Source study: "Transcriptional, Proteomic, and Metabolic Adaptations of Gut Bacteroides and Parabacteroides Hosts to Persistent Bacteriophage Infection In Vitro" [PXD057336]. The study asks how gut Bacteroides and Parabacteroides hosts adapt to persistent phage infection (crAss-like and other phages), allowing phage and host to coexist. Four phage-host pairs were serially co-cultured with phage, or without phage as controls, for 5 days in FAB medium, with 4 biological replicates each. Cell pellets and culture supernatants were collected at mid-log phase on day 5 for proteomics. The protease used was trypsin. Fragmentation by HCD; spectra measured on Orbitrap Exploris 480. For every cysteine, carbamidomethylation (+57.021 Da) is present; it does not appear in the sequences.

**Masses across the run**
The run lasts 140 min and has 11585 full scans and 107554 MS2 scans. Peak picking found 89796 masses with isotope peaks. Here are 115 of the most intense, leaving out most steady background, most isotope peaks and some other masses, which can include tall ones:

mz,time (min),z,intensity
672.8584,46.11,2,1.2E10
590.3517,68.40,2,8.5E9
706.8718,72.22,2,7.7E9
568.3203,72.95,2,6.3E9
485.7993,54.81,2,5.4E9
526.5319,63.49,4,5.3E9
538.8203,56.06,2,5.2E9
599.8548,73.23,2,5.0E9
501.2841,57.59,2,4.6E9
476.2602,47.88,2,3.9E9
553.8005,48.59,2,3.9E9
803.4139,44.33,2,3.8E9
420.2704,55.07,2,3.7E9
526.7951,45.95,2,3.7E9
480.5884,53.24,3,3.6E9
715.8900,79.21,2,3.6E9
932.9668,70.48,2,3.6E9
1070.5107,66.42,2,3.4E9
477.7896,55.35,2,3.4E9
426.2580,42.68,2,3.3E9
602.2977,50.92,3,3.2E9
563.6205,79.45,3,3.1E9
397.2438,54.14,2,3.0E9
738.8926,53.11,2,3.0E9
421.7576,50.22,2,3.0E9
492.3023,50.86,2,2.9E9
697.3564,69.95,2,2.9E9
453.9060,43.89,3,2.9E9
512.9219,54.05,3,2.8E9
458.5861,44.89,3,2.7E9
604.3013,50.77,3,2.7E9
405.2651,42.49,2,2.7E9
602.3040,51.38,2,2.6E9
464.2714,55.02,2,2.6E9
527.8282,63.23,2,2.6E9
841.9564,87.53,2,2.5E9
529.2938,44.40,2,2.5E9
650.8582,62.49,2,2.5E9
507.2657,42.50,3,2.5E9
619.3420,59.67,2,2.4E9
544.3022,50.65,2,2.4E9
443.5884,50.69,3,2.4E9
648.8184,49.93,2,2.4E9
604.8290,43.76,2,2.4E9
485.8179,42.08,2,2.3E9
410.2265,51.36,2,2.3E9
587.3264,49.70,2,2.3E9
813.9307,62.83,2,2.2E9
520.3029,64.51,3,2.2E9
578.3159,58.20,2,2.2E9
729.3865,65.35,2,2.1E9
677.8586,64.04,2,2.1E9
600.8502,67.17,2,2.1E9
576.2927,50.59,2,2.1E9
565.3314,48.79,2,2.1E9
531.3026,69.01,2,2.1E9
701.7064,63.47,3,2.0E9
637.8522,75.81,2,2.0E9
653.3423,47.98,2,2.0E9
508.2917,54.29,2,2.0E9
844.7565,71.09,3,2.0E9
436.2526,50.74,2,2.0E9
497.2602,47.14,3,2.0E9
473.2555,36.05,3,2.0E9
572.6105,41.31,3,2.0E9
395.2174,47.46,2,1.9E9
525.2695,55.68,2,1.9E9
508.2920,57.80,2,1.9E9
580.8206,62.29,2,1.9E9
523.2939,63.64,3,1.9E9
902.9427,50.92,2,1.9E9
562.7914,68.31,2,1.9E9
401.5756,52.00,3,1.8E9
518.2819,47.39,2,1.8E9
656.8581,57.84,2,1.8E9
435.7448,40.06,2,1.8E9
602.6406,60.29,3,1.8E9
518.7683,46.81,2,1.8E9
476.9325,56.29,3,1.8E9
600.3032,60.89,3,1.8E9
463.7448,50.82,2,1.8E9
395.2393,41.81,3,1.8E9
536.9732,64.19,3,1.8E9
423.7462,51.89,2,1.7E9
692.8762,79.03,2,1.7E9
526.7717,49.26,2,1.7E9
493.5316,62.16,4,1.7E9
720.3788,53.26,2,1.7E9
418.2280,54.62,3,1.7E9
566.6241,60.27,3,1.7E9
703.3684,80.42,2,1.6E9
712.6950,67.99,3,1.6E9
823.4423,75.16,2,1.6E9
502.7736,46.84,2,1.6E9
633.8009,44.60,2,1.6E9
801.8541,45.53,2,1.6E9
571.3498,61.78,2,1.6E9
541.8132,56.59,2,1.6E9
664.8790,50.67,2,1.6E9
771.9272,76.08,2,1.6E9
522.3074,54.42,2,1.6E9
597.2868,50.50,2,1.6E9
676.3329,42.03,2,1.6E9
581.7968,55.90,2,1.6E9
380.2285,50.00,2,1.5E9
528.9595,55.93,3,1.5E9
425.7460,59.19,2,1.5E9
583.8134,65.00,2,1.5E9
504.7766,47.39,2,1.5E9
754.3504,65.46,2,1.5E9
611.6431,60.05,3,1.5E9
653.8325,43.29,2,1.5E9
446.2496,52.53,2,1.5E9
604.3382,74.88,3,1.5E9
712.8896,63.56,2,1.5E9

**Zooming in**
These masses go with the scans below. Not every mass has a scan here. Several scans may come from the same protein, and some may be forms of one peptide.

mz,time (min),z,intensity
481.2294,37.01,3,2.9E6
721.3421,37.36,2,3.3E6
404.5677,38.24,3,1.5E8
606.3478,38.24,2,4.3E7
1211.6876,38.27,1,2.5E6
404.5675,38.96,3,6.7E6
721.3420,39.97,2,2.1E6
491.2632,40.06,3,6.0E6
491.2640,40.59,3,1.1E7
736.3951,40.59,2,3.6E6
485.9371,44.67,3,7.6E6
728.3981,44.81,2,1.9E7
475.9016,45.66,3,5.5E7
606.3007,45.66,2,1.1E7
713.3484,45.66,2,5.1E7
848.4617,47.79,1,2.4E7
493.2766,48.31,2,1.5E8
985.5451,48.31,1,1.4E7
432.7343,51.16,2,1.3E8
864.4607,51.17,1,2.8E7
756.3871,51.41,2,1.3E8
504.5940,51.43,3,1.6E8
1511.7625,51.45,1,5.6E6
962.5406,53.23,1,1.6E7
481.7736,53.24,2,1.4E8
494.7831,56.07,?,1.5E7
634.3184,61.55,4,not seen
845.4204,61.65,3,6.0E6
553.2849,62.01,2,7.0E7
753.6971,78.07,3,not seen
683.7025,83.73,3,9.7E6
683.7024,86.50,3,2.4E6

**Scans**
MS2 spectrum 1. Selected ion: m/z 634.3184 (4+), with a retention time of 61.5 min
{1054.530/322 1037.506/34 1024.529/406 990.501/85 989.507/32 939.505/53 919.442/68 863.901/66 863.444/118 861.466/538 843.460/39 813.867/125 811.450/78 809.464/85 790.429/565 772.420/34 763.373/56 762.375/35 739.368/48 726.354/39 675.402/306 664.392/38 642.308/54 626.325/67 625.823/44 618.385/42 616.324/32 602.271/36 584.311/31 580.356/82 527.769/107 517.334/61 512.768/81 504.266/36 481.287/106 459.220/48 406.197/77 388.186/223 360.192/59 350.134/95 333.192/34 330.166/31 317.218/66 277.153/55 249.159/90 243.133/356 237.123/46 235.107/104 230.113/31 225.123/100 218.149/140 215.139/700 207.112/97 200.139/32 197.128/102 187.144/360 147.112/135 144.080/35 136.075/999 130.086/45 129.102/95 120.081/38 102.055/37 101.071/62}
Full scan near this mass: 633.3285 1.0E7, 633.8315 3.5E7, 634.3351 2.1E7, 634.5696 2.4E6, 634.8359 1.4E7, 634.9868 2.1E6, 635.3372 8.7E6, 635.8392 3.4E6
Putative peptide: RPNLVTQVGNQGHSEANYFQFK - possible
Source protein: Gfo/Idh/MocA family oxidoreductase (DWX27_01355, A0A3E4I3W4, Bacteroides intestinalis), if the peptide is right
Peak assignments: 101.071 [Imm-Q]; 102.055 [Imm-E]; 120.081 [Imm-F]; 129.102 [y1-H2O]; 130.086 [y1-NH3]; 136.075 [Imm-Y]; 147.112 [y1]; 277.153 [y2-NH3]; 481.287 [b4]; 580.356 [b5]; 809.464 [b7]; 813.867 [y14^2+]

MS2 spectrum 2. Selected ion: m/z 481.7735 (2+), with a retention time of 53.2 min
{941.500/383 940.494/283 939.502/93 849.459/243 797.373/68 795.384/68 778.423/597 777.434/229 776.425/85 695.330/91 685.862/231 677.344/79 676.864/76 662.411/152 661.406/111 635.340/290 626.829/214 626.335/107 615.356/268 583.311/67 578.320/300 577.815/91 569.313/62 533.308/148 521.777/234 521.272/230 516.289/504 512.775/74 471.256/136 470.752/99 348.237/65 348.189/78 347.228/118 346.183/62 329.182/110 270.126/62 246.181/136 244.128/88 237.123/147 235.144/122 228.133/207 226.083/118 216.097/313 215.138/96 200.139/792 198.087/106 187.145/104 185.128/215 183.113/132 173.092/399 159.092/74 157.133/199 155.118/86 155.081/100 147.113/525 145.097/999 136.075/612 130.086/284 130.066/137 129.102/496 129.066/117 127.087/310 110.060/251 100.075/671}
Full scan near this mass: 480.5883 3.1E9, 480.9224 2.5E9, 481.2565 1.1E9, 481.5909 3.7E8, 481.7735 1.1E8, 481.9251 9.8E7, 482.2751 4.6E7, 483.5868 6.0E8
Putative peptide: IAYVGIGNR - confident
Source protein: Gfo/Idh/MocA family oxidoreductase (DWX27_01355, A0A3E4I3W4, Bacteroides intestinalis)
Peak assignments: 136.075 [Imm-Y]; 157.133 [a2]; 185.128 [b2]; 346.183 [y3]; 348.189 [b3]; 516.289 [y5]; 615.356 [y6]; 778.423 [y7]; 849.459 [y8]
Likely also present: ATNLTYDKWTVK, 3+, precursor 480.59. Ions: 147.113 [y1]; 173.092 [b2]; 246.181 [y2]; 347.228 [y3]; 533.308 [y4]; 661.406 [y5]; 776.425 [y6]

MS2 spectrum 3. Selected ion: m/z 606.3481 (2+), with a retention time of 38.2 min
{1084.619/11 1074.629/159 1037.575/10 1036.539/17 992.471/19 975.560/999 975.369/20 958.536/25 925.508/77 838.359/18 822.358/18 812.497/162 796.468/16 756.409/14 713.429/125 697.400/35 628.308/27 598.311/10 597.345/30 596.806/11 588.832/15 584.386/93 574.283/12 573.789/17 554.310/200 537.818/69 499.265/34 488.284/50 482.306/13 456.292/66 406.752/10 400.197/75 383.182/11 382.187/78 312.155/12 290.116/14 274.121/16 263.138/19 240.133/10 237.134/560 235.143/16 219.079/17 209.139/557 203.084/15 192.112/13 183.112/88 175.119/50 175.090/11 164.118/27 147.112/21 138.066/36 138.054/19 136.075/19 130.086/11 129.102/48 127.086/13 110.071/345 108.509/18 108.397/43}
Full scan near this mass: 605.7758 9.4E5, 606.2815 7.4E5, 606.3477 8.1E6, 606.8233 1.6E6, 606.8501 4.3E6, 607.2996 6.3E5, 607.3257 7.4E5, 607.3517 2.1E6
Putative peptide: HVYVEKPLAR - confident
Source protein: Gfo/Idh/MocA family oxidoreductase (DWX27_01355, A0A3E4I3W4, Bacteroides intestinalis)
Peak assignments: 110.071 [Imm-H]; 136.075 [Imm-Y]; 175.119 [y1]; 209.139 [a2]; 235.143 [VY-CO internal]; 237.134 [b2]; 263.138 [VY internal]; 382.187 [b3-H2O]; 400.197 [b3]; 406.752 [y7^2+]; 456.292 [y4]; 488.284 [y8^2+]; 499.265 [b4]; 537.818 [y9^2+]; 584.386 [y5]; 597.345 [parent-H2O^2+]; 628.308 [b5]; 713.429 [y6]; 756.409 [b6]; 812.497 [y7]; 958.536 [y8-NH3]; 975.560 [y8]; 1037.575 [b9]; 1074.629 [y9]

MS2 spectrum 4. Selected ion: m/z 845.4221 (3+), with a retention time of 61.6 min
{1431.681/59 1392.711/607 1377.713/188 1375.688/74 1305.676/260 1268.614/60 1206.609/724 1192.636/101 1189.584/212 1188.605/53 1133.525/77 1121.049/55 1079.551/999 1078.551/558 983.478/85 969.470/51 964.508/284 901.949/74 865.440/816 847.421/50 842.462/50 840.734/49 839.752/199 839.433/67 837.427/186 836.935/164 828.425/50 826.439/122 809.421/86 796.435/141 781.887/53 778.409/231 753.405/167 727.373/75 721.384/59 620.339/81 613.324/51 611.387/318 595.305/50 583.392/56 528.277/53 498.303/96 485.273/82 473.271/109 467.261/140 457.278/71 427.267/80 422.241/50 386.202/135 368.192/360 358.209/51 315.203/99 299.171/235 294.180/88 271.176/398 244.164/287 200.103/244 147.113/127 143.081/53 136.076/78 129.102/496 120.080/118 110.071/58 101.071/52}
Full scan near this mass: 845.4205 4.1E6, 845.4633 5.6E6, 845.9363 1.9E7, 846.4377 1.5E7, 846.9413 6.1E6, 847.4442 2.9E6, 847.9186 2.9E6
Putative peptide: RPNLVTQVGNQGHSEANYFQFK - probable
Source protein: Gfo/Idh/MocA family oxidoreductase (DWX27_01355, A0A3E4I3W4, Bacteroides intestinalis)
Peak assignments: 101.071 [Imm-Q]; 110.071 [Imm-H]; 120.080 [Imm-F]; 129.102 [y1-H2O]; 136.076 [Imm-Y]; 147.113 [y1]; 294.180 [y2]; 422.241 [y3]; 809.421 [b15^2+]; 839.433 [parent-H2O^3+]; 839.752 [parent-NH3^3+]; 901.949 [b17^2+]; 983.478 [b18^2+]; 1121.049 [b20^2+]; 1133.525 [y9]; 1189.584 [y21^2+]
Likely also present: AAGVSVQNVSGTFGTAPK, 2+, precursor 845.94. Ions: 143.081 [b2]; 200.103 [b3]; 244.164 [y2]; 299.171 [b4]; 315.203 [y3]; 386.202 [b5]; 473.271 [y5]; 485.273 [b6]; 620.339 [y6]; 721.384 [y7]; 727.373 [b8]; 778.409 [y8]; 826.439 [b9]; 865.440 [y9]; 964.508 [y10]; 1078.551 [y11]; 1206.609 [y12]; 1305.676 [y13]; 1392.711 [y14]

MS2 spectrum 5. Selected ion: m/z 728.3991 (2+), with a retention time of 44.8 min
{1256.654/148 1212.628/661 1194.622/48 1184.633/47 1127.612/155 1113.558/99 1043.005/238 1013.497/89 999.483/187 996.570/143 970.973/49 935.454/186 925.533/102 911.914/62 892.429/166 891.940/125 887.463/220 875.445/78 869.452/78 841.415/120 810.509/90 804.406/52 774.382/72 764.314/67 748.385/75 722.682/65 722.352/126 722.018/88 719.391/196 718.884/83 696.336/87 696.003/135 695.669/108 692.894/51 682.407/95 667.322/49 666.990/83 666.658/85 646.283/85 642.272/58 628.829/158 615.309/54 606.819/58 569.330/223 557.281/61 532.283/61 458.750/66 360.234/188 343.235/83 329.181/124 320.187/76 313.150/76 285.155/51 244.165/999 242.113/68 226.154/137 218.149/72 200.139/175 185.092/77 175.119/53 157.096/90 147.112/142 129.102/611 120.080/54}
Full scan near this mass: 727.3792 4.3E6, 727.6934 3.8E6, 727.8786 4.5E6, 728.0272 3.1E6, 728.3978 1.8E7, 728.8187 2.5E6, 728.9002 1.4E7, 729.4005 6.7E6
Putative peptide: AKEMADKLPEVPK - confident
Source protein: Gfo/Idh/MocA family oxidoreductase (DWX27_01355, A0A3E4I3W4, Bacteroides intestinalis)
Peak assignments: 129.102 [y1-H2O]; 147.112 [y1]; 200.139 [b2]; 226.154 [y2-H2O]; 244.165 [y2]; 329.181 [b3]; 343.235 [y3]; 557.281 [b10^2+]; 569.330 [y5]; 606.819 [b11^2+]; 628.829 [y11^2+]; 646.283 [b6]; 682.407 [y6]; 719.391 [parent-H2O^2+]; 774.382 [b7]; 810.509 [y7]; 869.452 [b8-H2O]; 887.463 [b8]; 925.533 [y8]; 996.570 [y9]; 1113.558 [b10]; 1127.612 [y10]; 1184.633 [a11]; 1194.622 [b11-H2O]; 1212.628 [b11]; 1256.654 [y11]

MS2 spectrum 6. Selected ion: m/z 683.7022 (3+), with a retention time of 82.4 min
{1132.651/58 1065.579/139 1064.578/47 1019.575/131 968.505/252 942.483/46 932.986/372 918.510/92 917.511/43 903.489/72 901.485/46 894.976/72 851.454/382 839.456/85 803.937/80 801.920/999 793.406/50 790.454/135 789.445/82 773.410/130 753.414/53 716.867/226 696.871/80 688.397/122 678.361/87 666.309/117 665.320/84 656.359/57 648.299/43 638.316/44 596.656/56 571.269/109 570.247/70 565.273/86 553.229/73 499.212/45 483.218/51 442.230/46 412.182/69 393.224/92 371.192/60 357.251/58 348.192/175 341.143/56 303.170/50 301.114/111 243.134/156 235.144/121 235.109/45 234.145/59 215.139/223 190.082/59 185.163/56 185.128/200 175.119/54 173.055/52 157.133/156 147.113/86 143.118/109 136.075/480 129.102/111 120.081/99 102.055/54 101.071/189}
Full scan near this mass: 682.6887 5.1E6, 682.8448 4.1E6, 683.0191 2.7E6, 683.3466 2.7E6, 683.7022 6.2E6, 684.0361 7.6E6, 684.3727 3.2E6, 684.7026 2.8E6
Putative peptide: IAYVGIGNRGEQIIGDFAR - confident
Source protein: Gfo/Idh/MocA family oxidoreductase (DWX27_01355, A0A3E4I3W4, Bacteroides intestinalis)
Peak assignments: 101.071 [Imm-Q]; 102.055 [Imm-E]; 120.081 [Imm-F]; 136.075 [Imm-Y]; 157.133 [a2]; 175.119 [y1]; 185.128 [b2]; 235.109 [AY internal]; 348.192 [b3]; 371.192 [EQI internal]; 393.224 [y3]; 565.273 [y5]; 678.361 [y6]; 716.867 [y13^2+]; 773.410 [y14^2+]; 793.406 [y15-NH3^2+]; 801.920 [y15^2+]; 851.454 [y16^2+]; 901.485 [y8-H2O]; 932.986 [y17^2+]; 968.505 [y18^2+]
Likely also present: DGQFQTPFSPLK, 2+, precursor 682.85. Ions: 147.113 [y1]; 173.055 [b2]; 301.114 [b3]; 357.251 [y3]; 688.397 [y6]; 789.445 [y7]; 917.511 [y8]; 1064.578 [y9]

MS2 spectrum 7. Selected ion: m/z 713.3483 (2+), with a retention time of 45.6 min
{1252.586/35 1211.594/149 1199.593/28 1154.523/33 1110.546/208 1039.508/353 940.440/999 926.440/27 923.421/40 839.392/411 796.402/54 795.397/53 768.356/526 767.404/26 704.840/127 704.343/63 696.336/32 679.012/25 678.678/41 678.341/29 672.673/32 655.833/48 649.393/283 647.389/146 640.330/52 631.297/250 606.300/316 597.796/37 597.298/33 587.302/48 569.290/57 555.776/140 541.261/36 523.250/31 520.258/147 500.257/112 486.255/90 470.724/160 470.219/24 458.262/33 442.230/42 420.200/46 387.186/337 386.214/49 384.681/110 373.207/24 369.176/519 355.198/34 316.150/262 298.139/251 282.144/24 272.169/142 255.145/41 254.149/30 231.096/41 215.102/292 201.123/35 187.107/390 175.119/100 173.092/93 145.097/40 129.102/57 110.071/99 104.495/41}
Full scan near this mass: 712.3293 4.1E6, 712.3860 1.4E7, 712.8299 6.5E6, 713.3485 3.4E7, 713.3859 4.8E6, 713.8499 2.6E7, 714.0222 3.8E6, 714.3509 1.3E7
Putative peptide: DVTAVTAHMNNPR - confident
Source protein: Gfo/Idh/MocA family oxidoreductase (DWX27_01355, A0A3E4I3W4, Bacteroides intestinalis)
Peak assignments: 110.071 [Imm-H]; 145.097 [TA-CO internal]; 173.092 [TA internal]; 175.119 [y1]; 187.107 [a2]; 201.123 [VT internal]; 215.102 [b2]; 255.145 [y2-NH3]; 272.169 [y2]; 298.139 [b3-H2O]; 316.150 [b3]; 369.176 [b4-H2O]; 373.207 [TAVT internal]; 384.681 [y6^2+]; 386.214 [y3]; 387.186 [b4]; 420.200 [y7^2+]; 458.262 [a5]; 470.724 [y8^2+]; 486.255 [b5]; 500.257 [y4]; 520.258 [y9^2+]; 555.776 [y10^2+]; 569.290 [b6-H2O]; 587.302 [b6]; 597.298 [y11-H2O^2+]; 597.796 [y11-H2O^2+ iso1]; 606.300 [y11^2+]; 631.297 [y5]; 640.330 [b7-H2O]; 655.833 [y12^2+]; 704.343 [parent-H2O^2+]; 704.840 [parent-NH3^2+]; 767.404 [a8]; 768.356 [y6]; 795.397 [b8]; 796.402 [b8 iso1]; 839.392 [y7]; 923.421 [y8-NH3]; 926.440 [b9]; 940.440 [y8]; 1039.508 [y9]; 1110.546 [y10]; 1154.523 [b11]; 1211.594 [y11]

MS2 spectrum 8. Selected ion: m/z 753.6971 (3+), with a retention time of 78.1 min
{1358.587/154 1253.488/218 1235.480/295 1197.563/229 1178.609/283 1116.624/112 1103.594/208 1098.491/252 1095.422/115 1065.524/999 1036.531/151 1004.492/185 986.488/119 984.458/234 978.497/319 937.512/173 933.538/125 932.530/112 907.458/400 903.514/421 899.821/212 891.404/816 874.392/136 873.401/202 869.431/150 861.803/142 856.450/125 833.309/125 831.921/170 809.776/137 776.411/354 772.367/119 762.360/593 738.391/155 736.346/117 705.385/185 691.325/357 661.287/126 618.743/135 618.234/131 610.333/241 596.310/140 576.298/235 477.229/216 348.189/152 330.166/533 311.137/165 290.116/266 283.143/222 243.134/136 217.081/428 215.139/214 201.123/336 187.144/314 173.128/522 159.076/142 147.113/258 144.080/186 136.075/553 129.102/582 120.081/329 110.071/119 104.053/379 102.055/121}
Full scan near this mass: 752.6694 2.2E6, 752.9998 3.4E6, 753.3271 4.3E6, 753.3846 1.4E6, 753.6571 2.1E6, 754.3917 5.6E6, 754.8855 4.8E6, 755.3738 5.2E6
Putative peptide: TGMVEVVALCDVDMGAPHTQK at M+1 - probable
Source protein: Gfo/Idh/MocA family oxidoreductase (DWX27_01355, A0A3E4I3W4, Bacteroides intestinalis)
Peak assignments: 102.055 [Imm-E]; 104.053 [Imm-M]; 110.071 [Imm-H]; 129.102 [y1-H2O]; 147.113 [y1]; 159.076 [b2]; 290.116 [b3]; 610.333 [y5]; 738.391 [y7]; 869.431 [y8]; 984.458 [y9]; 1065.524 [y10-H2O]; 1358.587 [y12]

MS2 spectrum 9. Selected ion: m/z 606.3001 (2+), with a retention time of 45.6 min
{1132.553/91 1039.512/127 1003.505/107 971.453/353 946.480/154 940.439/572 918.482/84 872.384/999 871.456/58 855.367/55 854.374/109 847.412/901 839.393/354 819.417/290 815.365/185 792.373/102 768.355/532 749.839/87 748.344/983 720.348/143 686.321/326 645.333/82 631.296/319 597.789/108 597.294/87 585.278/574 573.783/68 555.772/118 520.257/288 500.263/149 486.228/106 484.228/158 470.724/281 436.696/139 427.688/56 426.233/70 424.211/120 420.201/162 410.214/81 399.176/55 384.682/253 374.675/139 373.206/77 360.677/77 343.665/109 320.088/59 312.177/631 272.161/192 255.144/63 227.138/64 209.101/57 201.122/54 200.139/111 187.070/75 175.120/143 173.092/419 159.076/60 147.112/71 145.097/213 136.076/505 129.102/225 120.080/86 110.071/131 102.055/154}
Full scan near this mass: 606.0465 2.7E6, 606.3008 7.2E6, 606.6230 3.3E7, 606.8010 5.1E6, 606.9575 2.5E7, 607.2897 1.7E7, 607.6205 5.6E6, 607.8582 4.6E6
Compared with scan 7, this peptide measures about 214.10 Da lighter. The two peak together, so the shorter may have broken off the longer in the ion source. Shared peaks include scan 7's y5, y6, y6^2+, y7, y7^2+, y9, y9^2+ and y10^2+. Shifted by that mass: that scan's b4 to 173.092 (b2 here), b5 to 272.161 (b3 here), b6 to 373.206 (b4 here), b11 to 940.439 (b9 here).
Putative peptide: TAVTAHMNNPR - confident
Source protein: Gfo/Idh/MocA family oxidoreductase (DWX27_01355, A0A3E4I3W4, Bacteroides intestinalis)
Peak assignments: 110.071 [Imm-H]; 145.097 [a2]; 173.092 [b2]; 175.120 [y1]; 255.144 [y2-NH3]; 272.161 [b3]; 373.206 [b4]; 384.682 [y6^2+]; 420.201 [y7^2+]; 426.233 [b5-H2O]; 470.724 [b9^2+]; 500.263 [y4]; 520.257 [y9^2+]; 555.772 [y10^2+]; 597.294 [parent-H2O^2+]; 597.789 [parent-NH3^2+]; 631.296 [y5]; 768.355 [y6]; 839.393 [y7]; 940.439 [b9]; 1039.512 [y9]

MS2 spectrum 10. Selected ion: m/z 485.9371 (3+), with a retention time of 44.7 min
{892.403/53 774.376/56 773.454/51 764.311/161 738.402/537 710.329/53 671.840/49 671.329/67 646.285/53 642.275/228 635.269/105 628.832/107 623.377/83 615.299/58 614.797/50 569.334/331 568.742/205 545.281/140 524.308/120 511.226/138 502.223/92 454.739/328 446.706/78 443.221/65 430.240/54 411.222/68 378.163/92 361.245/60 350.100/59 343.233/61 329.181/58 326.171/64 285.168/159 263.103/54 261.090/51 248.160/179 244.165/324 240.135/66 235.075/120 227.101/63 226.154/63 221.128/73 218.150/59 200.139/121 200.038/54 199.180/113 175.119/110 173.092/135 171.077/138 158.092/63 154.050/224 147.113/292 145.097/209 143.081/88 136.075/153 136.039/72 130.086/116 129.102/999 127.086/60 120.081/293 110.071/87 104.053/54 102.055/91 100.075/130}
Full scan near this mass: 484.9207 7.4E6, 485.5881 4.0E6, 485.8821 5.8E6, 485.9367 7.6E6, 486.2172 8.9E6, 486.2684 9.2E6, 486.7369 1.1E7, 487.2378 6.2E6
Same neutral mass as scan 5, in a different charge state and at about the same time. The peaks in common include that scan's b3, b6, b7, y1, y2, y3, y5 and y11^2+.
Putative peptide: AKEMADKLPEVPK - probable
Source protein: Gfo/Idh/MocA family oxidoreductase (DWX27_01355, A0A3E4I3W4, Bacteroides intestinalis)
Peak assignments: 102.055 [Imm-E]; 104.053 [Imm-M]; 129.102 [y1-H2O]; 130.086 [y1-NH3]; 147.113 [y1]; 200.139 [b2]; 226.154 [y2-H2O]; 244.165 [y2]; 285.168 [y5^2+]; 326.171 [PEV internal]; 329.181 [b3]; 343.233 [y3]; 569.334 [y5]; 628.832 [y11^2+]; 646.285 [b6]; 774.376 [b7]
Likely also present: SM(+15.99)DVYITK, 2+, precursor 486.74. Ions: 235.075 [b2]; 248.160 [y2]; 350.100 [b3]; 361.245 [y3]; 524.308 [y4]; 623.377 [y5]; 738.402 [y6]

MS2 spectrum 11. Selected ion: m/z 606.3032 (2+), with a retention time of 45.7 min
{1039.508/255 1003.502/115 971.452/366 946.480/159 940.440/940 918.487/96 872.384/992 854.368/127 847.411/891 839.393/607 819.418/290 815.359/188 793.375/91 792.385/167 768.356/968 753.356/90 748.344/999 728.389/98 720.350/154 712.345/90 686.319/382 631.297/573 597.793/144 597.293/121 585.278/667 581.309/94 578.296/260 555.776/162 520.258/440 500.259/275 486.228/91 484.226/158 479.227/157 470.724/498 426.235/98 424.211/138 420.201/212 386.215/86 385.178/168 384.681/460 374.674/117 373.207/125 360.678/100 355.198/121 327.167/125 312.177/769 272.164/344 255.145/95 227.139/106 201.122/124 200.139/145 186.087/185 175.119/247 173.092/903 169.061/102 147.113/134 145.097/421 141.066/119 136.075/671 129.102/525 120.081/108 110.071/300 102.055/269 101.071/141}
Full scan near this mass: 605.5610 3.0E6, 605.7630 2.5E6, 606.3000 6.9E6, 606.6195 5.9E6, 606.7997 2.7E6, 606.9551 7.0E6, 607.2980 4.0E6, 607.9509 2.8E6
Same precursor as scan 9 and at about the same time. Shared peaks include scan 9's y5, y6, y6^2+, y7, y7^2+, y9, y9^2+ and y10^2+.
Putative peptide: TAVTAHMNNPR - confident
Source protein: Gfo/Idh/MocA family oxidoreductase (DWX27_01355, A0A3E4I3W4, Bacteroides intestinalis)
Peak assignments: 110.071 [Imm-H]; 145.097 [a2]; 173.092 [b2]; 175.119 [y1]; 201.122 [VT internal]; 255.145 [y2-NH3]; 272.164 [b3]; 355.198 [b4-H2O]; 373.207 [b4]; 384.681 [y6^2+]; 386.215 [y3]; 420.201 [y7^2+]; 426.235 [b5-H2O]; 470.724 [b9^2+]; 500.259 [y4]; 520.258 [y9^2+]; 555.776 [y10^2+]; 581.309 [b6]; 597.293 [parent-H2O^2+]; 597.793 [parent-NH3^2+]; 631.297 [y5]; 712.345 [b7]; 768.356 [y6]; 839.393 [y7]; 1039.508 [y9]

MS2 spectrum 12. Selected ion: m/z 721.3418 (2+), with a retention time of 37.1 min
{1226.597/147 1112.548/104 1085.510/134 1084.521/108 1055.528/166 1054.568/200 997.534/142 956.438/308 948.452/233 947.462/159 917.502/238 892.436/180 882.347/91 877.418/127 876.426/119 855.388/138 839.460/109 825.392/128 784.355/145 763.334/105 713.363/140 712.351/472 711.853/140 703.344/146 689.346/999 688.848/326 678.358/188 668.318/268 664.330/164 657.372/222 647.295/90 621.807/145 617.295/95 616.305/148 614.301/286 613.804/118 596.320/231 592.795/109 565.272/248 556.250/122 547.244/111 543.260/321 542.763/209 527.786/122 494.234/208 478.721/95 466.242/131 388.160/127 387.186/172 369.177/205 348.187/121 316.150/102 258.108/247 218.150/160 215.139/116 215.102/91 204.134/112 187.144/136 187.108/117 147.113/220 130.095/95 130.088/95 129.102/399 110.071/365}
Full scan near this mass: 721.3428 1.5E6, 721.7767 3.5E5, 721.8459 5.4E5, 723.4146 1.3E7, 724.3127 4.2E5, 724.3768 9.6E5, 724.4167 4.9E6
Compared with scan 7, this peptide measures about 15.99 Da heavier. Recurring here: that scan's b2, b3 and b4. Moved by the same mass, divided by the ion's charge: that scan's y5 to 647.295, y6 to 784.355, y7 to 855.388, y8 to 956.438, y8^2+ to 478.721.
Putative peptide: DVTAVTAHM(+15.99)NNPR - confident
Source protein: Gfo/Idh/MocA family oxidoreductase (DWX27_01355, A0A3E4I3W4, Bacteroides intestinalis)
Peak assignments: 110.071 [Imm-H]; 187.108 [a2]; 215.102 [b2]; 316.150 [b3]; 369.177 [b4-H2O]; 387.186 [b4]; 478.721 [y8^2+]; 614.301 [y11^2+]; 647.295 [y5]; 689.346 [parent-CH4SO^2+]; 712.351 [parent-H2O^2+]; 784.355 [y6]; 855.388 [y7]; 892.436 [y8-CH4SO]; 956.438 [y8]

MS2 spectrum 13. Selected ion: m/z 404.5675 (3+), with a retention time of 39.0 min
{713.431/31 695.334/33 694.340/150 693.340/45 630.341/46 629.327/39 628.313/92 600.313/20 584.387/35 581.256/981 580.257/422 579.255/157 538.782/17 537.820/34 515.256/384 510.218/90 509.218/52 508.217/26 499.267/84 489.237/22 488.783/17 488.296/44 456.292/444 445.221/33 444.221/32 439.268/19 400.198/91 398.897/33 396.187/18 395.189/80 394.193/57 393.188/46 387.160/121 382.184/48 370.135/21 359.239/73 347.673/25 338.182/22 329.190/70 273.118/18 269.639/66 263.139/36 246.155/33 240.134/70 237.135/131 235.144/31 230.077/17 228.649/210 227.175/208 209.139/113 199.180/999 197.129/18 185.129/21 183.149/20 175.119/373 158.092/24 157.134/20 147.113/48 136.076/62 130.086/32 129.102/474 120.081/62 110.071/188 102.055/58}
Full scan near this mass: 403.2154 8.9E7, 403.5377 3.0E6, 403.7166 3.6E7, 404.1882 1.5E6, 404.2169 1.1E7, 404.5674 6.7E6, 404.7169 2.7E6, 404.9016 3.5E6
The same neutral mass as scan 3, at another charge. The peaks in common include scan 3's b3, b4, b5, y1, y4, y5, y6 and y9^2+.
Putative peptide: HVYVEKPLAR - confident
Source protein: Gfo/Idh/MocA family oxidoreductase (DWX27_01355, A0A3E4I3W4, Bacteroides intestinalis)
Peak assignments: 102.055 [Imm-E]; 110.071 [Imm-H]; 136.076 [Imm-Y]; 158.092 [y1-NH3]; 175.119 [y1]; 209.139 [a2]; 228.649 [y4^2+]; 237.135 [b2]; 246.155 [y2]; 359.239 [y3]; 382.184 [b3-H2O]; 398.897 [parent-NH3^3+]; 400.198 [b3]; 439.268 [y4-NH3]; 456.292 [y4]; 499.267 [b4]; 537.820 [y9^2+]; 584.387 [y5]; 600.313 [a5]; 628.313 [b5]; 713.431 [y6]

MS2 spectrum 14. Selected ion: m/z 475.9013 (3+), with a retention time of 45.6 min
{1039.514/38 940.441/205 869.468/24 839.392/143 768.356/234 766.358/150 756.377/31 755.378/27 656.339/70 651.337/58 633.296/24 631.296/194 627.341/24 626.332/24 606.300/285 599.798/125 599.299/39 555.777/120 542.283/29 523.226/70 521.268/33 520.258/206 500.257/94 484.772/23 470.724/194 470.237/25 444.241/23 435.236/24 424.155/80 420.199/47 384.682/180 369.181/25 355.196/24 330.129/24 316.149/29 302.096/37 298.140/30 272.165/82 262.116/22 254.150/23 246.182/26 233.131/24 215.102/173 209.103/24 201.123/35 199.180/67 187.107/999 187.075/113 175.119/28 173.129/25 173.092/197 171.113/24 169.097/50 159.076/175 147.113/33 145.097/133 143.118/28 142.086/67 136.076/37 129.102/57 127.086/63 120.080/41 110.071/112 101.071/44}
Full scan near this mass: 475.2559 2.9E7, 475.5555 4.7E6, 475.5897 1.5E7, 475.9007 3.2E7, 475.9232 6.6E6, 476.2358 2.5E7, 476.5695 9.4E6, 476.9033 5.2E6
Same neutral mass as scan 7, at another charge and at about the same time. Recurring here: scan 7's y7, y7^2+, y8, y8^2+, y9, y9^2+, y10^2+ and y11^2+.
Putative peptide: DVTAVTAHMNNPR - confident
Source protein: Gfo/Idh/MocA family oxidoreductase (DWX27_01355, A0A3E4I3W4, Bacteroides intestinalis)
Peak assignments: 110.071 [Imm-H]; 143.118 [AV-CO internal]; 145.097 [TA-CO internal]; 171.113 [AV internal]; 173.092 [TA internal]; 173.129 [VT-CO internal]; 175.119 [y1]; 187.107 [a2]; 201.123 [VT internal]; 209.103 [AH internal]; 215.102 [b2]; 298.140 [b3-H2O]; 316.149 [b3]; 384.682 [y6^2+]; 420.199 [y7^2+]; 470.724 [y8^2+]; 500.257 [y4]; 520.258 [y9^2+]; 555.777 [y10^2+]; 606.300 [y11^2+]; 631.296 [y5]; 768.356 [y6]; 839.392 [y7]; 940.441 [y8]; 1039.514 [y9]

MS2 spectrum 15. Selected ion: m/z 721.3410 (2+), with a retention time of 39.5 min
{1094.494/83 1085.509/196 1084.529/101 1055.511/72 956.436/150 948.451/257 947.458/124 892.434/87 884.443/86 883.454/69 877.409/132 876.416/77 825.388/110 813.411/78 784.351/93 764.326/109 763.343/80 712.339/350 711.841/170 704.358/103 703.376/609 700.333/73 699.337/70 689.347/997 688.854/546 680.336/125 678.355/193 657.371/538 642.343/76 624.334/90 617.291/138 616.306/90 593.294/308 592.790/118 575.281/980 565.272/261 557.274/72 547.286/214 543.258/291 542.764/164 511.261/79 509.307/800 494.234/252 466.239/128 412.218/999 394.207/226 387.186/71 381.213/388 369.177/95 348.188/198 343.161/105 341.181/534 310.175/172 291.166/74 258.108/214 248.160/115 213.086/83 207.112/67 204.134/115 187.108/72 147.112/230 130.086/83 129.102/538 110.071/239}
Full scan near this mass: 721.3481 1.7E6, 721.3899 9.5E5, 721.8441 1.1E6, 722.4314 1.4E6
The same precursor as scan 12, but 2 min later. Recurring here: scan 12's b4, y6 and y8.
Putative peptide: DVTAVTAHM(+15.99)NNPR - possible
Source protein: Gfo/Idh/MocA family oxidoreductase (DWX27_01355, A0A3E4I3W4, Bacteroides intestinalis), if the peptide is right
Peak assignments: 110.071 [Imm-H]; 187.108 [a2]; 369.177 [b4-H2O]; 387.186 [b4]; 689.347 [parent-CH4SO^2+]; 712.339 [parent-H2O^2+]; 784.351 [y6]; 892.434 [y8-CH4SO]; 956.436 [y8]; 1055.511 [y9]

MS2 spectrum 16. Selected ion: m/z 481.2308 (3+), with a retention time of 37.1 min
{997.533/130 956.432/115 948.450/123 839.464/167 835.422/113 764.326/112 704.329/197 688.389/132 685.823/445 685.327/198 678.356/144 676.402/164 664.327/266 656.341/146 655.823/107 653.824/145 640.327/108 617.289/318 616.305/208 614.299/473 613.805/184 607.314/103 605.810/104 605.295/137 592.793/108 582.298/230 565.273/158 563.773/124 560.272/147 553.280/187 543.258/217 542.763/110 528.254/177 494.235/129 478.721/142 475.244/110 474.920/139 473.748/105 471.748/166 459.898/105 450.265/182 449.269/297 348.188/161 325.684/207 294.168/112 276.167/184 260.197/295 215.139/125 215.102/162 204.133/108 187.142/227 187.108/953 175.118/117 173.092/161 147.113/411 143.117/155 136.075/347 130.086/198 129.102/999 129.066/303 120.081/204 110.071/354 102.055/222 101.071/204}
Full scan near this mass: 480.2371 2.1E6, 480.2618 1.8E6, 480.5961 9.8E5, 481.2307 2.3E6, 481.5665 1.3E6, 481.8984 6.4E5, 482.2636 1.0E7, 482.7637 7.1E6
Same neutral mass as scan 12, at another charge and at about the same time. The peaks in common include scan 12's b2, y8, y8^2+ and y11^2+.
Putative peptide: DVTAVTAHM(+15.99)NNPR - likely
Source protein: Gfo/Idh/MocA family oxidoreductase (DWX27_01355, A0A3E4I3W4, Bacteroides intestinalis), if the peptide is right
Peak assignments: 110.071 [Imm-H]; 175.118 [y1]; 187.108 [a2]; 215.102 [b2]; 459.898 [parent-CH4SO^3+]; 478.721 [y8^2+]; 528.254 [y9^2+]; 563.773 [y10^2+]; 582.298 [y11-CH4SO^2+]; 605.295 [y11-H2O^2+]; 614.299 [y11^2+]; 640.327 [b7-H2O]; 956.432 [y8]

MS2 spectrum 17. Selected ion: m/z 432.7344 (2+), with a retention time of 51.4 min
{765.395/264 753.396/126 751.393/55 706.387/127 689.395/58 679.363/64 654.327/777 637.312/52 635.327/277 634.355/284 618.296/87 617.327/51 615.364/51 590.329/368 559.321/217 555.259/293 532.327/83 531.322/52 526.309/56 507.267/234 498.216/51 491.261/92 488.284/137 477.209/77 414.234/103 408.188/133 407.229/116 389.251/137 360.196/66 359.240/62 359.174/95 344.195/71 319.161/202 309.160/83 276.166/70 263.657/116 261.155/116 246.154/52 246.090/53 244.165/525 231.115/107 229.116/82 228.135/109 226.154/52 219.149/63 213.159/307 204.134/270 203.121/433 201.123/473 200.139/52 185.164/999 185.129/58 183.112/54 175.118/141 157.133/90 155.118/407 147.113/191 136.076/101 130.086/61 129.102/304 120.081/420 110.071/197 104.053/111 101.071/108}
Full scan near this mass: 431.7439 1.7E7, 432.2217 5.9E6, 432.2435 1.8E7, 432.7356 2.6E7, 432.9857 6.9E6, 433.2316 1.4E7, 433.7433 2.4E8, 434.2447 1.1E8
Putative peptide: VMNLYPK - probable
Source protein: Gfo/Idh/MocA family oxidoreductase (DWX27_01355, A0A3E4I3W4, Bacteroides intestinalis)
Peak assignments: 104.053 [Imm-M]; 129.102 [y1-H2O]; 130.086 [y1-NH3]; 136.076 [Imm-Y]; 147.113 [y1]; 203.121 [a2]; 226.154 [y2-H2O]; 231.115 [b2]; 244.165 [y2]; 359.174 [MNL internal]; 407.229 [y3]; 617.327 [y5-NH3]; 634.355 [y5]; 765.395 [y6]

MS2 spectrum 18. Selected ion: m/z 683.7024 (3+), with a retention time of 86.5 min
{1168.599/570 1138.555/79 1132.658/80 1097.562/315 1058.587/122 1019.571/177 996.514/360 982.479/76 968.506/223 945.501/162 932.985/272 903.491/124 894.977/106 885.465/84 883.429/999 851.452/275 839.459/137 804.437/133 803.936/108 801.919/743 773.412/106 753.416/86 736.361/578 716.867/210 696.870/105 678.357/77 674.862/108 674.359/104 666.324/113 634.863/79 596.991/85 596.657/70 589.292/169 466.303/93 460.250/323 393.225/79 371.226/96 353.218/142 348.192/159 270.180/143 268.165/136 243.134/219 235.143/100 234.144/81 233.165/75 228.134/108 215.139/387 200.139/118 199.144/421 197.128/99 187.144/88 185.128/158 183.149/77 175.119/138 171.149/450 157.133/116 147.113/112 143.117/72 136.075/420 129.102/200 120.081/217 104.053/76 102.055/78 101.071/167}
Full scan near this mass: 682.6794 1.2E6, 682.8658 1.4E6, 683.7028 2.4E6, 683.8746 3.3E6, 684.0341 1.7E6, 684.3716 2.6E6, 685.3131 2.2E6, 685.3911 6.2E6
Same precursor as scan 6, but 4 min later. The peaks in common include that scan's y3, y6, y13^2+, y14^2+, y15^2+, y16^2+, y17^2+ and y18^2+.
Putative peptide: IAYVGIGNRGEQIIGDFAR - confident
Source protein: Gfo/Idh/MocA family oxidoreductase (DWX27_01355, A0A3E4I3W4, Bacteroides intestinalis)
Peak assignments: 101.071 [Imm-Q]; 102.055 [Imm-E]; 120.081 [Imm-F]; 136.075 [Imm-Y]; 157.133 [a2]; 175.119 [y1]; 185.128 [b2]; 228.134 [GIG internal]; 348.192 [b3]; 393.225 [y3]; 460.250 [y8^2+]; 678.357 [y6]; 716.867 [y13^2+]; 773.412 [y14^2+]; 801.919 [y15^2+]; 851.452 [y16^2+]; 932.985 [y17^2+]; 968.506 [y18^2+]
Likely also present: VVATLFFEPSTR, 2+, precursor 683.87. Ions: 199.144 [b2]; 270.180 [b3]; 371.226 [b4]; 589.292 [y5]; 736.361 [y6]; 883.429 [y7]; 996.514 [y8]; 1097.562 [y9]; 1168.599 [y10]

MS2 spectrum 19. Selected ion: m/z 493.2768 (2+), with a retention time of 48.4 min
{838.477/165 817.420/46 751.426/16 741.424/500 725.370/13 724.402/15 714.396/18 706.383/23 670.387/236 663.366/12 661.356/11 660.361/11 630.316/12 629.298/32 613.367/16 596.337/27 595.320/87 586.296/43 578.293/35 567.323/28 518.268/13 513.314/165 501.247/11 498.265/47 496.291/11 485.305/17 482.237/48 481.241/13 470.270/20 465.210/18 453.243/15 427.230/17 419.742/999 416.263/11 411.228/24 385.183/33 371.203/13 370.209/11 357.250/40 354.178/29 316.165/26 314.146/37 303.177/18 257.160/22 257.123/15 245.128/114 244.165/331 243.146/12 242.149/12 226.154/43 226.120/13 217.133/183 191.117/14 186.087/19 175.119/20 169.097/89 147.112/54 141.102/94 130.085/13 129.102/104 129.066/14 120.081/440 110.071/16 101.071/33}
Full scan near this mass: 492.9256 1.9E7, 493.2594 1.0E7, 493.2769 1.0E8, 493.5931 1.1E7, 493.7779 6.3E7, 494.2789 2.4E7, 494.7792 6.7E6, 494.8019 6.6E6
Putative peptide: FPAGQQLPK - confident
Source protein: Gfo/Idh/MocA family oxidoreductase (DWX27_01355, A0A3E4I3W4, Bacteroides intestinalis)
Peak assignments: 101.071 [Imm-Q]; 120.081 [Imm-F]; 129.066 [AG internal]; 129.102 [y1-H2O]; 130.085 [y1-NH3]; 141.102 [PA-CO internal]; 147.112 [y1]; 169.097 [PA internal]; 186.087 [GQ internal]; 217.133 [a2]; 226.120 [PAG internal]; 226.154 [y2-H2O]; 242.149 [QL internal]; 244.165 [y2]; 245.128 [b2]; 257.123 [QQ internal]; 314.146 [GQQ internal]; 316.165 [b3]; 354.178 [PAGQ internal]; 357.250 [y3]; 370.209 [QQL internal]; 385.183 [AGQQ internal]; 411.228 [y8-NH3^2+]; 419.742 [y8^2+]; 427.230 [GQQL internal]; 482.237 [PAGQQ internal]; 485.305 [y4]; 501.247 [b5]; 595.320 [PAGQQL internal]; 596.337 [y5-NH3]; 613.367 [y5]; 629.298 [b6]; 670.387 [y6]; 724.402 [y7-NH3]; 741.424 [y7]; 838.477 [y8]

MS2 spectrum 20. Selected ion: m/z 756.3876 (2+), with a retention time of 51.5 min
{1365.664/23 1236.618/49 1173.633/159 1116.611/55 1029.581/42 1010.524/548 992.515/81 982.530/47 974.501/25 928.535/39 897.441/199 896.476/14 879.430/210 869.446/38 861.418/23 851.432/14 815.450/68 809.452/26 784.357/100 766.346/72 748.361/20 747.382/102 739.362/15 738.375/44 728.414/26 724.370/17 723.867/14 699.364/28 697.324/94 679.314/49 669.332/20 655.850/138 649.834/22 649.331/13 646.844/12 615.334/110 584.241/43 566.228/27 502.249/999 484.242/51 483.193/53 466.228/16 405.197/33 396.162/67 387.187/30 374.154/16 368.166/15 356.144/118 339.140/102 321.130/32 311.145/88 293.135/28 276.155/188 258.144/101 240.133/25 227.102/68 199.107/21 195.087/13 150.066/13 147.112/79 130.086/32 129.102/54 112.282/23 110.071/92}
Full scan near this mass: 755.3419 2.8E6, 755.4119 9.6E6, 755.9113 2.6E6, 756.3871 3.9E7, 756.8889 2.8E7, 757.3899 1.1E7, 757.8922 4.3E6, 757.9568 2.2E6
Putative peptide: GGSHGSTLSIIPEEK - confident
Source protein: Gfo/Idh/MocA family oxidoreductase (DWX27_01355, A0A3E4I3W4, Bacteroides intestinalis)
Peak assignments: 110.071 [Imm-H]; 129.102 [y1-H2O]; 130.086 [y1-NH3]; 147.112 [y1]; 195.087 [HG internal]; 199.107 [PE-CO internal]; 227.102 [PE internal]; 258.144 [y2-H2O]; 276.155 [y2]; 311.145 [a4]; 321.130 [b4-H2O]; 339.140 [b4]; 356.144 [PEE internal]; 368.166 [a5]; 387.187 [y3-H2O]; 396.162 [b5]; 405.197 [y3]; 483.193 [b6]; 484.242 [y4-H2O]; 502.249 [y4]; 566.228 [b7-H2O]; 584.241 [b7]; 615.334 [y5]; 646.844 [y12-H2O^2+]; 655.850 [y12^2+]; 669.332 [a8]; 679.314 [b8-H2O]; 697.324 [b8]; 699.364 [y13^2+]; 728.414 [y6]; 747.382 [parent-H2O^2+]; 766.346 [b9-H2O]; 784.357 [b9]; 815.450 [y7]; 869.446 [a10]; 879.430 [b10-H2O]; 897.441 [b10]; 928.535 [y8]; 982.530 [a11]; 992.515 [b11-H2O]; 1010.524 [b11]; 1029.581 [y9]; 1116.611 [y10]; 1173.633 [y11]; 1236.618 [b13]; 1365.664 [b14]

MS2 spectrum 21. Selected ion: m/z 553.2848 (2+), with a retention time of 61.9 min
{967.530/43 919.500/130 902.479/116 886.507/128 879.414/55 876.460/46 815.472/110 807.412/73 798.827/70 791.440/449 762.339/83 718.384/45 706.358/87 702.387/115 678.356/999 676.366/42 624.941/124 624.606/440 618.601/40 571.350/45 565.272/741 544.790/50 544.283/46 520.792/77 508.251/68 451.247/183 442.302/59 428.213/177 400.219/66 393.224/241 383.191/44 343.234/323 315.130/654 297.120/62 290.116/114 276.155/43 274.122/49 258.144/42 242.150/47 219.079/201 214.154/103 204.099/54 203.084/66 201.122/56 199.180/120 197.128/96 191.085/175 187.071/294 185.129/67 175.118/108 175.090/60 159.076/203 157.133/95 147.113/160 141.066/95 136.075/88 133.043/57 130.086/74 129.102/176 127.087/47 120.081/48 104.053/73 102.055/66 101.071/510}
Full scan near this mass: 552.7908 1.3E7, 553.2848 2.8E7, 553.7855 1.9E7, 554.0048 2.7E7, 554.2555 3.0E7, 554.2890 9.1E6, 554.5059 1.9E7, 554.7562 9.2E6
Compared with scan 6, the neutral mass is about 943.53 Da lighter. The peaks in common include that scan's y1, y3, y5 and y6.
Putative peptide: GEQIIGDFAR - confident
Source protein: Gfo/Idh/MocA family oxidoreductase (DWX27_01355, A0A3E4I3W4, Bacteroides intestinalis)
Peak assignments: 101.071 [Imm-Q]; 102.055 [Imm-E]; 120.081 [Imm-F]; 159.076 [a2]; 175.118 [y1]; 187.071 [b2]; 214.154 [QI-CO internal]; 242.150 [QI internal]; 297.120 [b3-H2O]; 315.130 [b3]; 393.224 [y3]; 400.219 [a4]; 428.213 [b4]; 451.247 [y8-H2O^2+]; 508.251 [y4]; 544.283 [parent-H2O^2+]; 544.790 [parent-H2O^2+ iso1]; 565.272 [y5]; 678.356 [y6]; 791.440 [y7]; 902.479 [y8-NH3]; 919.500 [y8]
Likely also present: M(+15.99)AALMEVPVK, 2+, precursor 552.79. Ions: 147.113 [y1]; 219.079 [b2]; 290.116 [b3]; 343.234 [y3]; 442.302 [y4]; 702.387 [y6]; 815.472 [y7]; 886.507 [y8]

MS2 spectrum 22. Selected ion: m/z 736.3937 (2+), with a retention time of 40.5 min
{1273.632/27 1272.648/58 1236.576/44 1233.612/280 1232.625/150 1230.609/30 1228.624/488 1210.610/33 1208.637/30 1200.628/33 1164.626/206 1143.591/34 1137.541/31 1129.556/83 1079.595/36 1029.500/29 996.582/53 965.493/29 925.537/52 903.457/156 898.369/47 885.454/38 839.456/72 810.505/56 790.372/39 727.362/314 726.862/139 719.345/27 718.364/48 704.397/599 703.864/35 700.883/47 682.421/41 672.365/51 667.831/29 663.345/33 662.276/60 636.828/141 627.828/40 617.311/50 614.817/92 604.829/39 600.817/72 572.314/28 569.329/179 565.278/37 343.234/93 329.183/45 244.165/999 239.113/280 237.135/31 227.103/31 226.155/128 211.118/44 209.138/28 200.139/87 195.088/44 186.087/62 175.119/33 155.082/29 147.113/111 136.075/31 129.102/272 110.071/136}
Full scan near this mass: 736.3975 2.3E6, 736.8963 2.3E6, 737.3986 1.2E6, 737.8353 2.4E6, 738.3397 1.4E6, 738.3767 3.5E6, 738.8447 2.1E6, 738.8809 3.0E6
Compared with scan 10, this peptide measures about 15.98 Da heavier. Recurring here: scan 10's b2, b3, y1, y2, y3 and y5. Shifted by that mass, divided by the ion's charge: that scan's b6 to 662.276, b7 to 790.372, y11^2+ to 636.828.
Putative peptide: AKEM(+15.99)ADKLPEVPK - confident
Source protein: Gfo/Idh/MocA family oxidoreductase (DWX27_01355, A0A3E4I3W4, Bacteroides intestinalis)
Peak assignments: 129.102 [y1-H2O]; 147.113 [y1]; 200.139 [b2]; 226.155 [y2-H2O]; 227.103 [PE internal]; 244.165 [y2]; 329.183 [b3]; 343.234 [y3]; 565.278 [b10^2+]; 569.329 [y5]; 572.314 [y10^2+]; 604.829 [y11-CH4SO^2+]; 614.817 [b11^2+]; 627.828 [y11-H2O^2+]; 636.828 [y11^2+]; 662.276 [b6]; 663.345 [b12^2+]; 682.421 [y6]; 700.883 [y12^2+]; 704.397 [parent-CH4SO^2+]; 790.372 [b7]; 810.505 [y7]; 839.456 [b8-CH4SO]; 885.454 [b8-H2O]; 903.457 [b8]; 925.537 [y8]; 996.582 [y9]; 1129.556 [b10]; 1143.591 [y10]; 1164.626 [b11-CH4SO]; 1200.628 [a11]; 1210.610 [b11-H2O]; 1228.624 [b11]; 1272.648 [y11]

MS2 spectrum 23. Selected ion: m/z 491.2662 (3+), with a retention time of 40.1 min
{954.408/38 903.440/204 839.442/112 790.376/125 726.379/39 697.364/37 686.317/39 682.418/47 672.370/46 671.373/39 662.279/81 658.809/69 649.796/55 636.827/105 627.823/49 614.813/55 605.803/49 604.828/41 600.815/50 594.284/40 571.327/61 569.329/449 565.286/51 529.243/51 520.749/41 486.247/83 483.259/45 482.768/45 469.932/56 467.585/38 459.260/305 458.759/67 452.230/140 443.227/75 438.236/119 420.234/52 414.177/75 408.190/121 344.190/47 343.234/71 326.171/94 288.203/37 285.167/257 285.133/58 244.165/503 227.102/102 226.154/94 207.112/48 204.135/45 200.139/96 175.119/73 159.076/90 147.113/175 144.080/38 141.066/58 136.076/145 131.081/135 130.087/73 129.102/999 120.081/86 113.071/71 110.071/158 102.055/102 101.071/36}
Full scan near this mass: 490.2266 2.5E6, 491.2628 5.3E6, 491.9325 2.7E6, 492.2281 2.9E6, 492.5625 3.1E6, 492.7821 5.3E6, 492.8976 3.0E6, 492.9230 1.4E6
Same neutral mass as scan 22, in a different charge state and at about the same time. The peaks in common include scan 22's b10^2+, b11^2+, y1, y2, y3, y5, y6 and y11^2+.
Putative peptide: AKEM(+15.99)ADKLPEVPK - confident
Source protein: Gfo/Idh/MocA family oxidoreductase (DWX27_01355, A0A3E4I3W4, Bacteroides intestinalis)
Peak assignments: 102.055 [Imm-E]; 129.102 [y1-H2O]; 130.087 [y1-NH3]; 147.113 [y1]; 200.139 [b2]; 226.154 [y2-H2O]; 244.165 [y2]; 285.167 [y5^2+]; 326.171 [PEV internal]; 343.234 [y3]; 443.227 [b8-H2O^2+]; 452.230 [b8^2+]; 467.585 [y12^3+]; 469.932 [parent-CH4SO^3+]; 529.243 [b5-H2O]; 565.286 [b10^2+]; 569.329 [y5]; 604.828 [y11-CH4SO^2+]; 605.803 [b11-H2O^2+]; 614.813 [b11^2+]; 627.823 [y11-H2O^2+]; 636.827 [y11^2+]; 662.279 [b6]; 682.418 [y6]; 726.379 [b7-CH4SO]; 790.376 [b7]

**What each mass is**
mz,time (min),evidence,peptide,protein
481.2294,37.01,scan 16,DVTAVTAHM(+15.99)NNPR (uncertain),"Gfo/Idh/MocA family oxidoreductase (A0A3E4I3W4), if the peptide is right"
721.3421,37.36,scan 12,DVTAVTAHM(+15.99)NNPR,Gfo/Idh/MocA family oxidoreductase (A0A3E4I3W4)
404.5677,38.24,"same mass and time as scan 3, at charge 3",HVYVEKPLAR,Gfo/Idh/MocA family oxidoreductase (A0A3E4I3W4)
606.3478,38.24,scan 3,HVYVEKPLAR,Gfo/Idh/MocA family oxidoreductase (A0A3E4I3W4)
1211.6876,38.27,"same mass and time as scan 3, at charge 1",HVYVEKPLAR,Gfo/Idh/MocA family oxidoreductase (A0A3E4I3W4)
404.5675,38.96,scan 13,HVYVEKPLAR,Gfo/Idh/MocA family oxidoreductase (A0A3E4I3W4)
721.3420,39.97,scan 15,DVTAVTAHM(+15.99)NNPR (uncertain),"Gfo/Idh/MocA family oxidoreductase (A0A3E4I3W4), if the peptide is right"
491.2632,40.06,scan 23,AKEM(+15.99)ADKLPEVPK,Gfo/Idh/MocA family oxidoreductase (A0A3E4I3W4)
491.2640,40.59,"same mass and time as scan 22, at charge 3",AKEM(+15.99)ADKLPEVPK,Gfo/Idh/MocA family oxidoreductase (A0A3E4I3W4)
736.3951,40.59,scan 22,AKEM(+15.99)ADKLPEVPK,Gfo/Idh/MocA family oxidoreductase (A0A3E4I3W4)
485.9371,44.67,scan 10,AKEMADKLPEVPK,Gfo/Idh/MocA family oxidoreductase (A0A3E4I3W4)
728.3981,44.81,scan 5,AKEMADKLPEVPK,Gfo/Idh/MocA family oxidoreductase (A0A3E4I3W4)
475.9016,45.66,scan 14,DVTAVTAHMNNPR,Gfo/Idh/MocA family oxidoreductase (A0A3E4I3W4)
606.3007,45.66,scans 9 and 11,TAVTAHMNNPR,Gfo/Idh/MocA family oxidoreductase (A0A3E4I3W4)
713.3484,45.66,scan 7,DVTAVTAHMNNPR,Gfo/Idh/MocA family oxidoreductase (A0A3E4I3W4)
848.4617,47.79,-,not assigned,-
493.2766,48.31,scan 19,FPAGQQLPK,Gfo/Idh/MocA family oxidoreductase (A0A3E4I3W4)
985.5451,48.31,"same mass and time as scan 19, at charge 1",FPAGQQLPK,Gfo/Idh/MocA family oxidoreductase (A0A3E4I3W4)
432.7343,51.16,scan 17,VMNLYPK,Gfo/Idh/MocA family oxidoreductase (A0A3E4I3W4)
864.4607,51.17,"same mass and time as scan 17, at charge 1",VMNLYPK,Gfo/Idh/MocA family oxidoreductase (A0A3E4I3W4)
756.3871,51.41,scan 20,GGSHGSTLSIIPEEK,Gfo/Idh/MocA family oxidoreductase (A0A3E4I3W4)
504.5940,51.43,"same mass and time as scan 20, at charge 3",GGSHGSTLSIIPEEK,Gfo/Idh/MocA family oxidoreductase (A0A3E4I3W4)
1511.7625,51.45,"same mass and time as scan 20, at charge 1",GGSHGSTLSIIPEEK,Gfo/Idh/MocA family oxidoreductase (A0A3E4I3W4)
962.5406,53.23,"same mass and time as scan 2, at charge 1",IAYVGIGNR,Gfo/Idh/MocA family oxidoreductase (A0A3E4I3W4)
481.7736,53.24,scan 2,IAYVGIGNR,Gfo/Idh/MocA family oxidoreductase (A0A3E4I3W4)
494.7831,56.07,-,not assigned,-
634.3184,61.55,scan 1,RPNLVTQVGNQGHSEANYFQFK (uncertain),"Gfo/Idh/MocA family oxidoreductase (A0A3E4I3W4), if the peptide is right"
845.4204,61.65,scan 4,RPNLVTQVGNQGHSEANYFQFK,Gfo/Idh/MocA family oxidoreductase (A0A3E4I3W4)
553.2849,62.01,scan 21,GEQIIGDFAR,Gfo/Idh/MocA family oxidoreductase (A0A3E4I3W4)
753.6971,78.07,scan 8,TGMVEVVALCDVDMGAPHTQK at M+1,Gfo/Idh/MocA family oxidoreductase (A0A3E4I3W4)
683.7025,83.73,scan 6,IAYVGIGNRGEQIIGDFAR,Gfo/Idh/MocA family oxidoreductase (A0A3E4I3W4)
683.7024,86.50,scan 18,IAYVGIGNRGEQIIGDFAR,Gfo/Idh/MocA family oxidoreductase (A0A3E4I3W4)

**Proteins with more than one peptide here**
- Scans 2, 3, 4, 5, 6, 7, 8, 9, 10, 11, 12, 13, 14, 17, 18, 19, 20, 21, 22 and 23: 12 peptides of Gfo/Idh/MocA family oxidoreductase (DWX27_01355, A0A3E4I3W4, Bacteroides intestinalis). These scans cover residues 43-89, 132-141, 156-177, 187-199, 211-219 and 365-392 of its 472 residues. Scans 1, 15 and 16 may belong here too.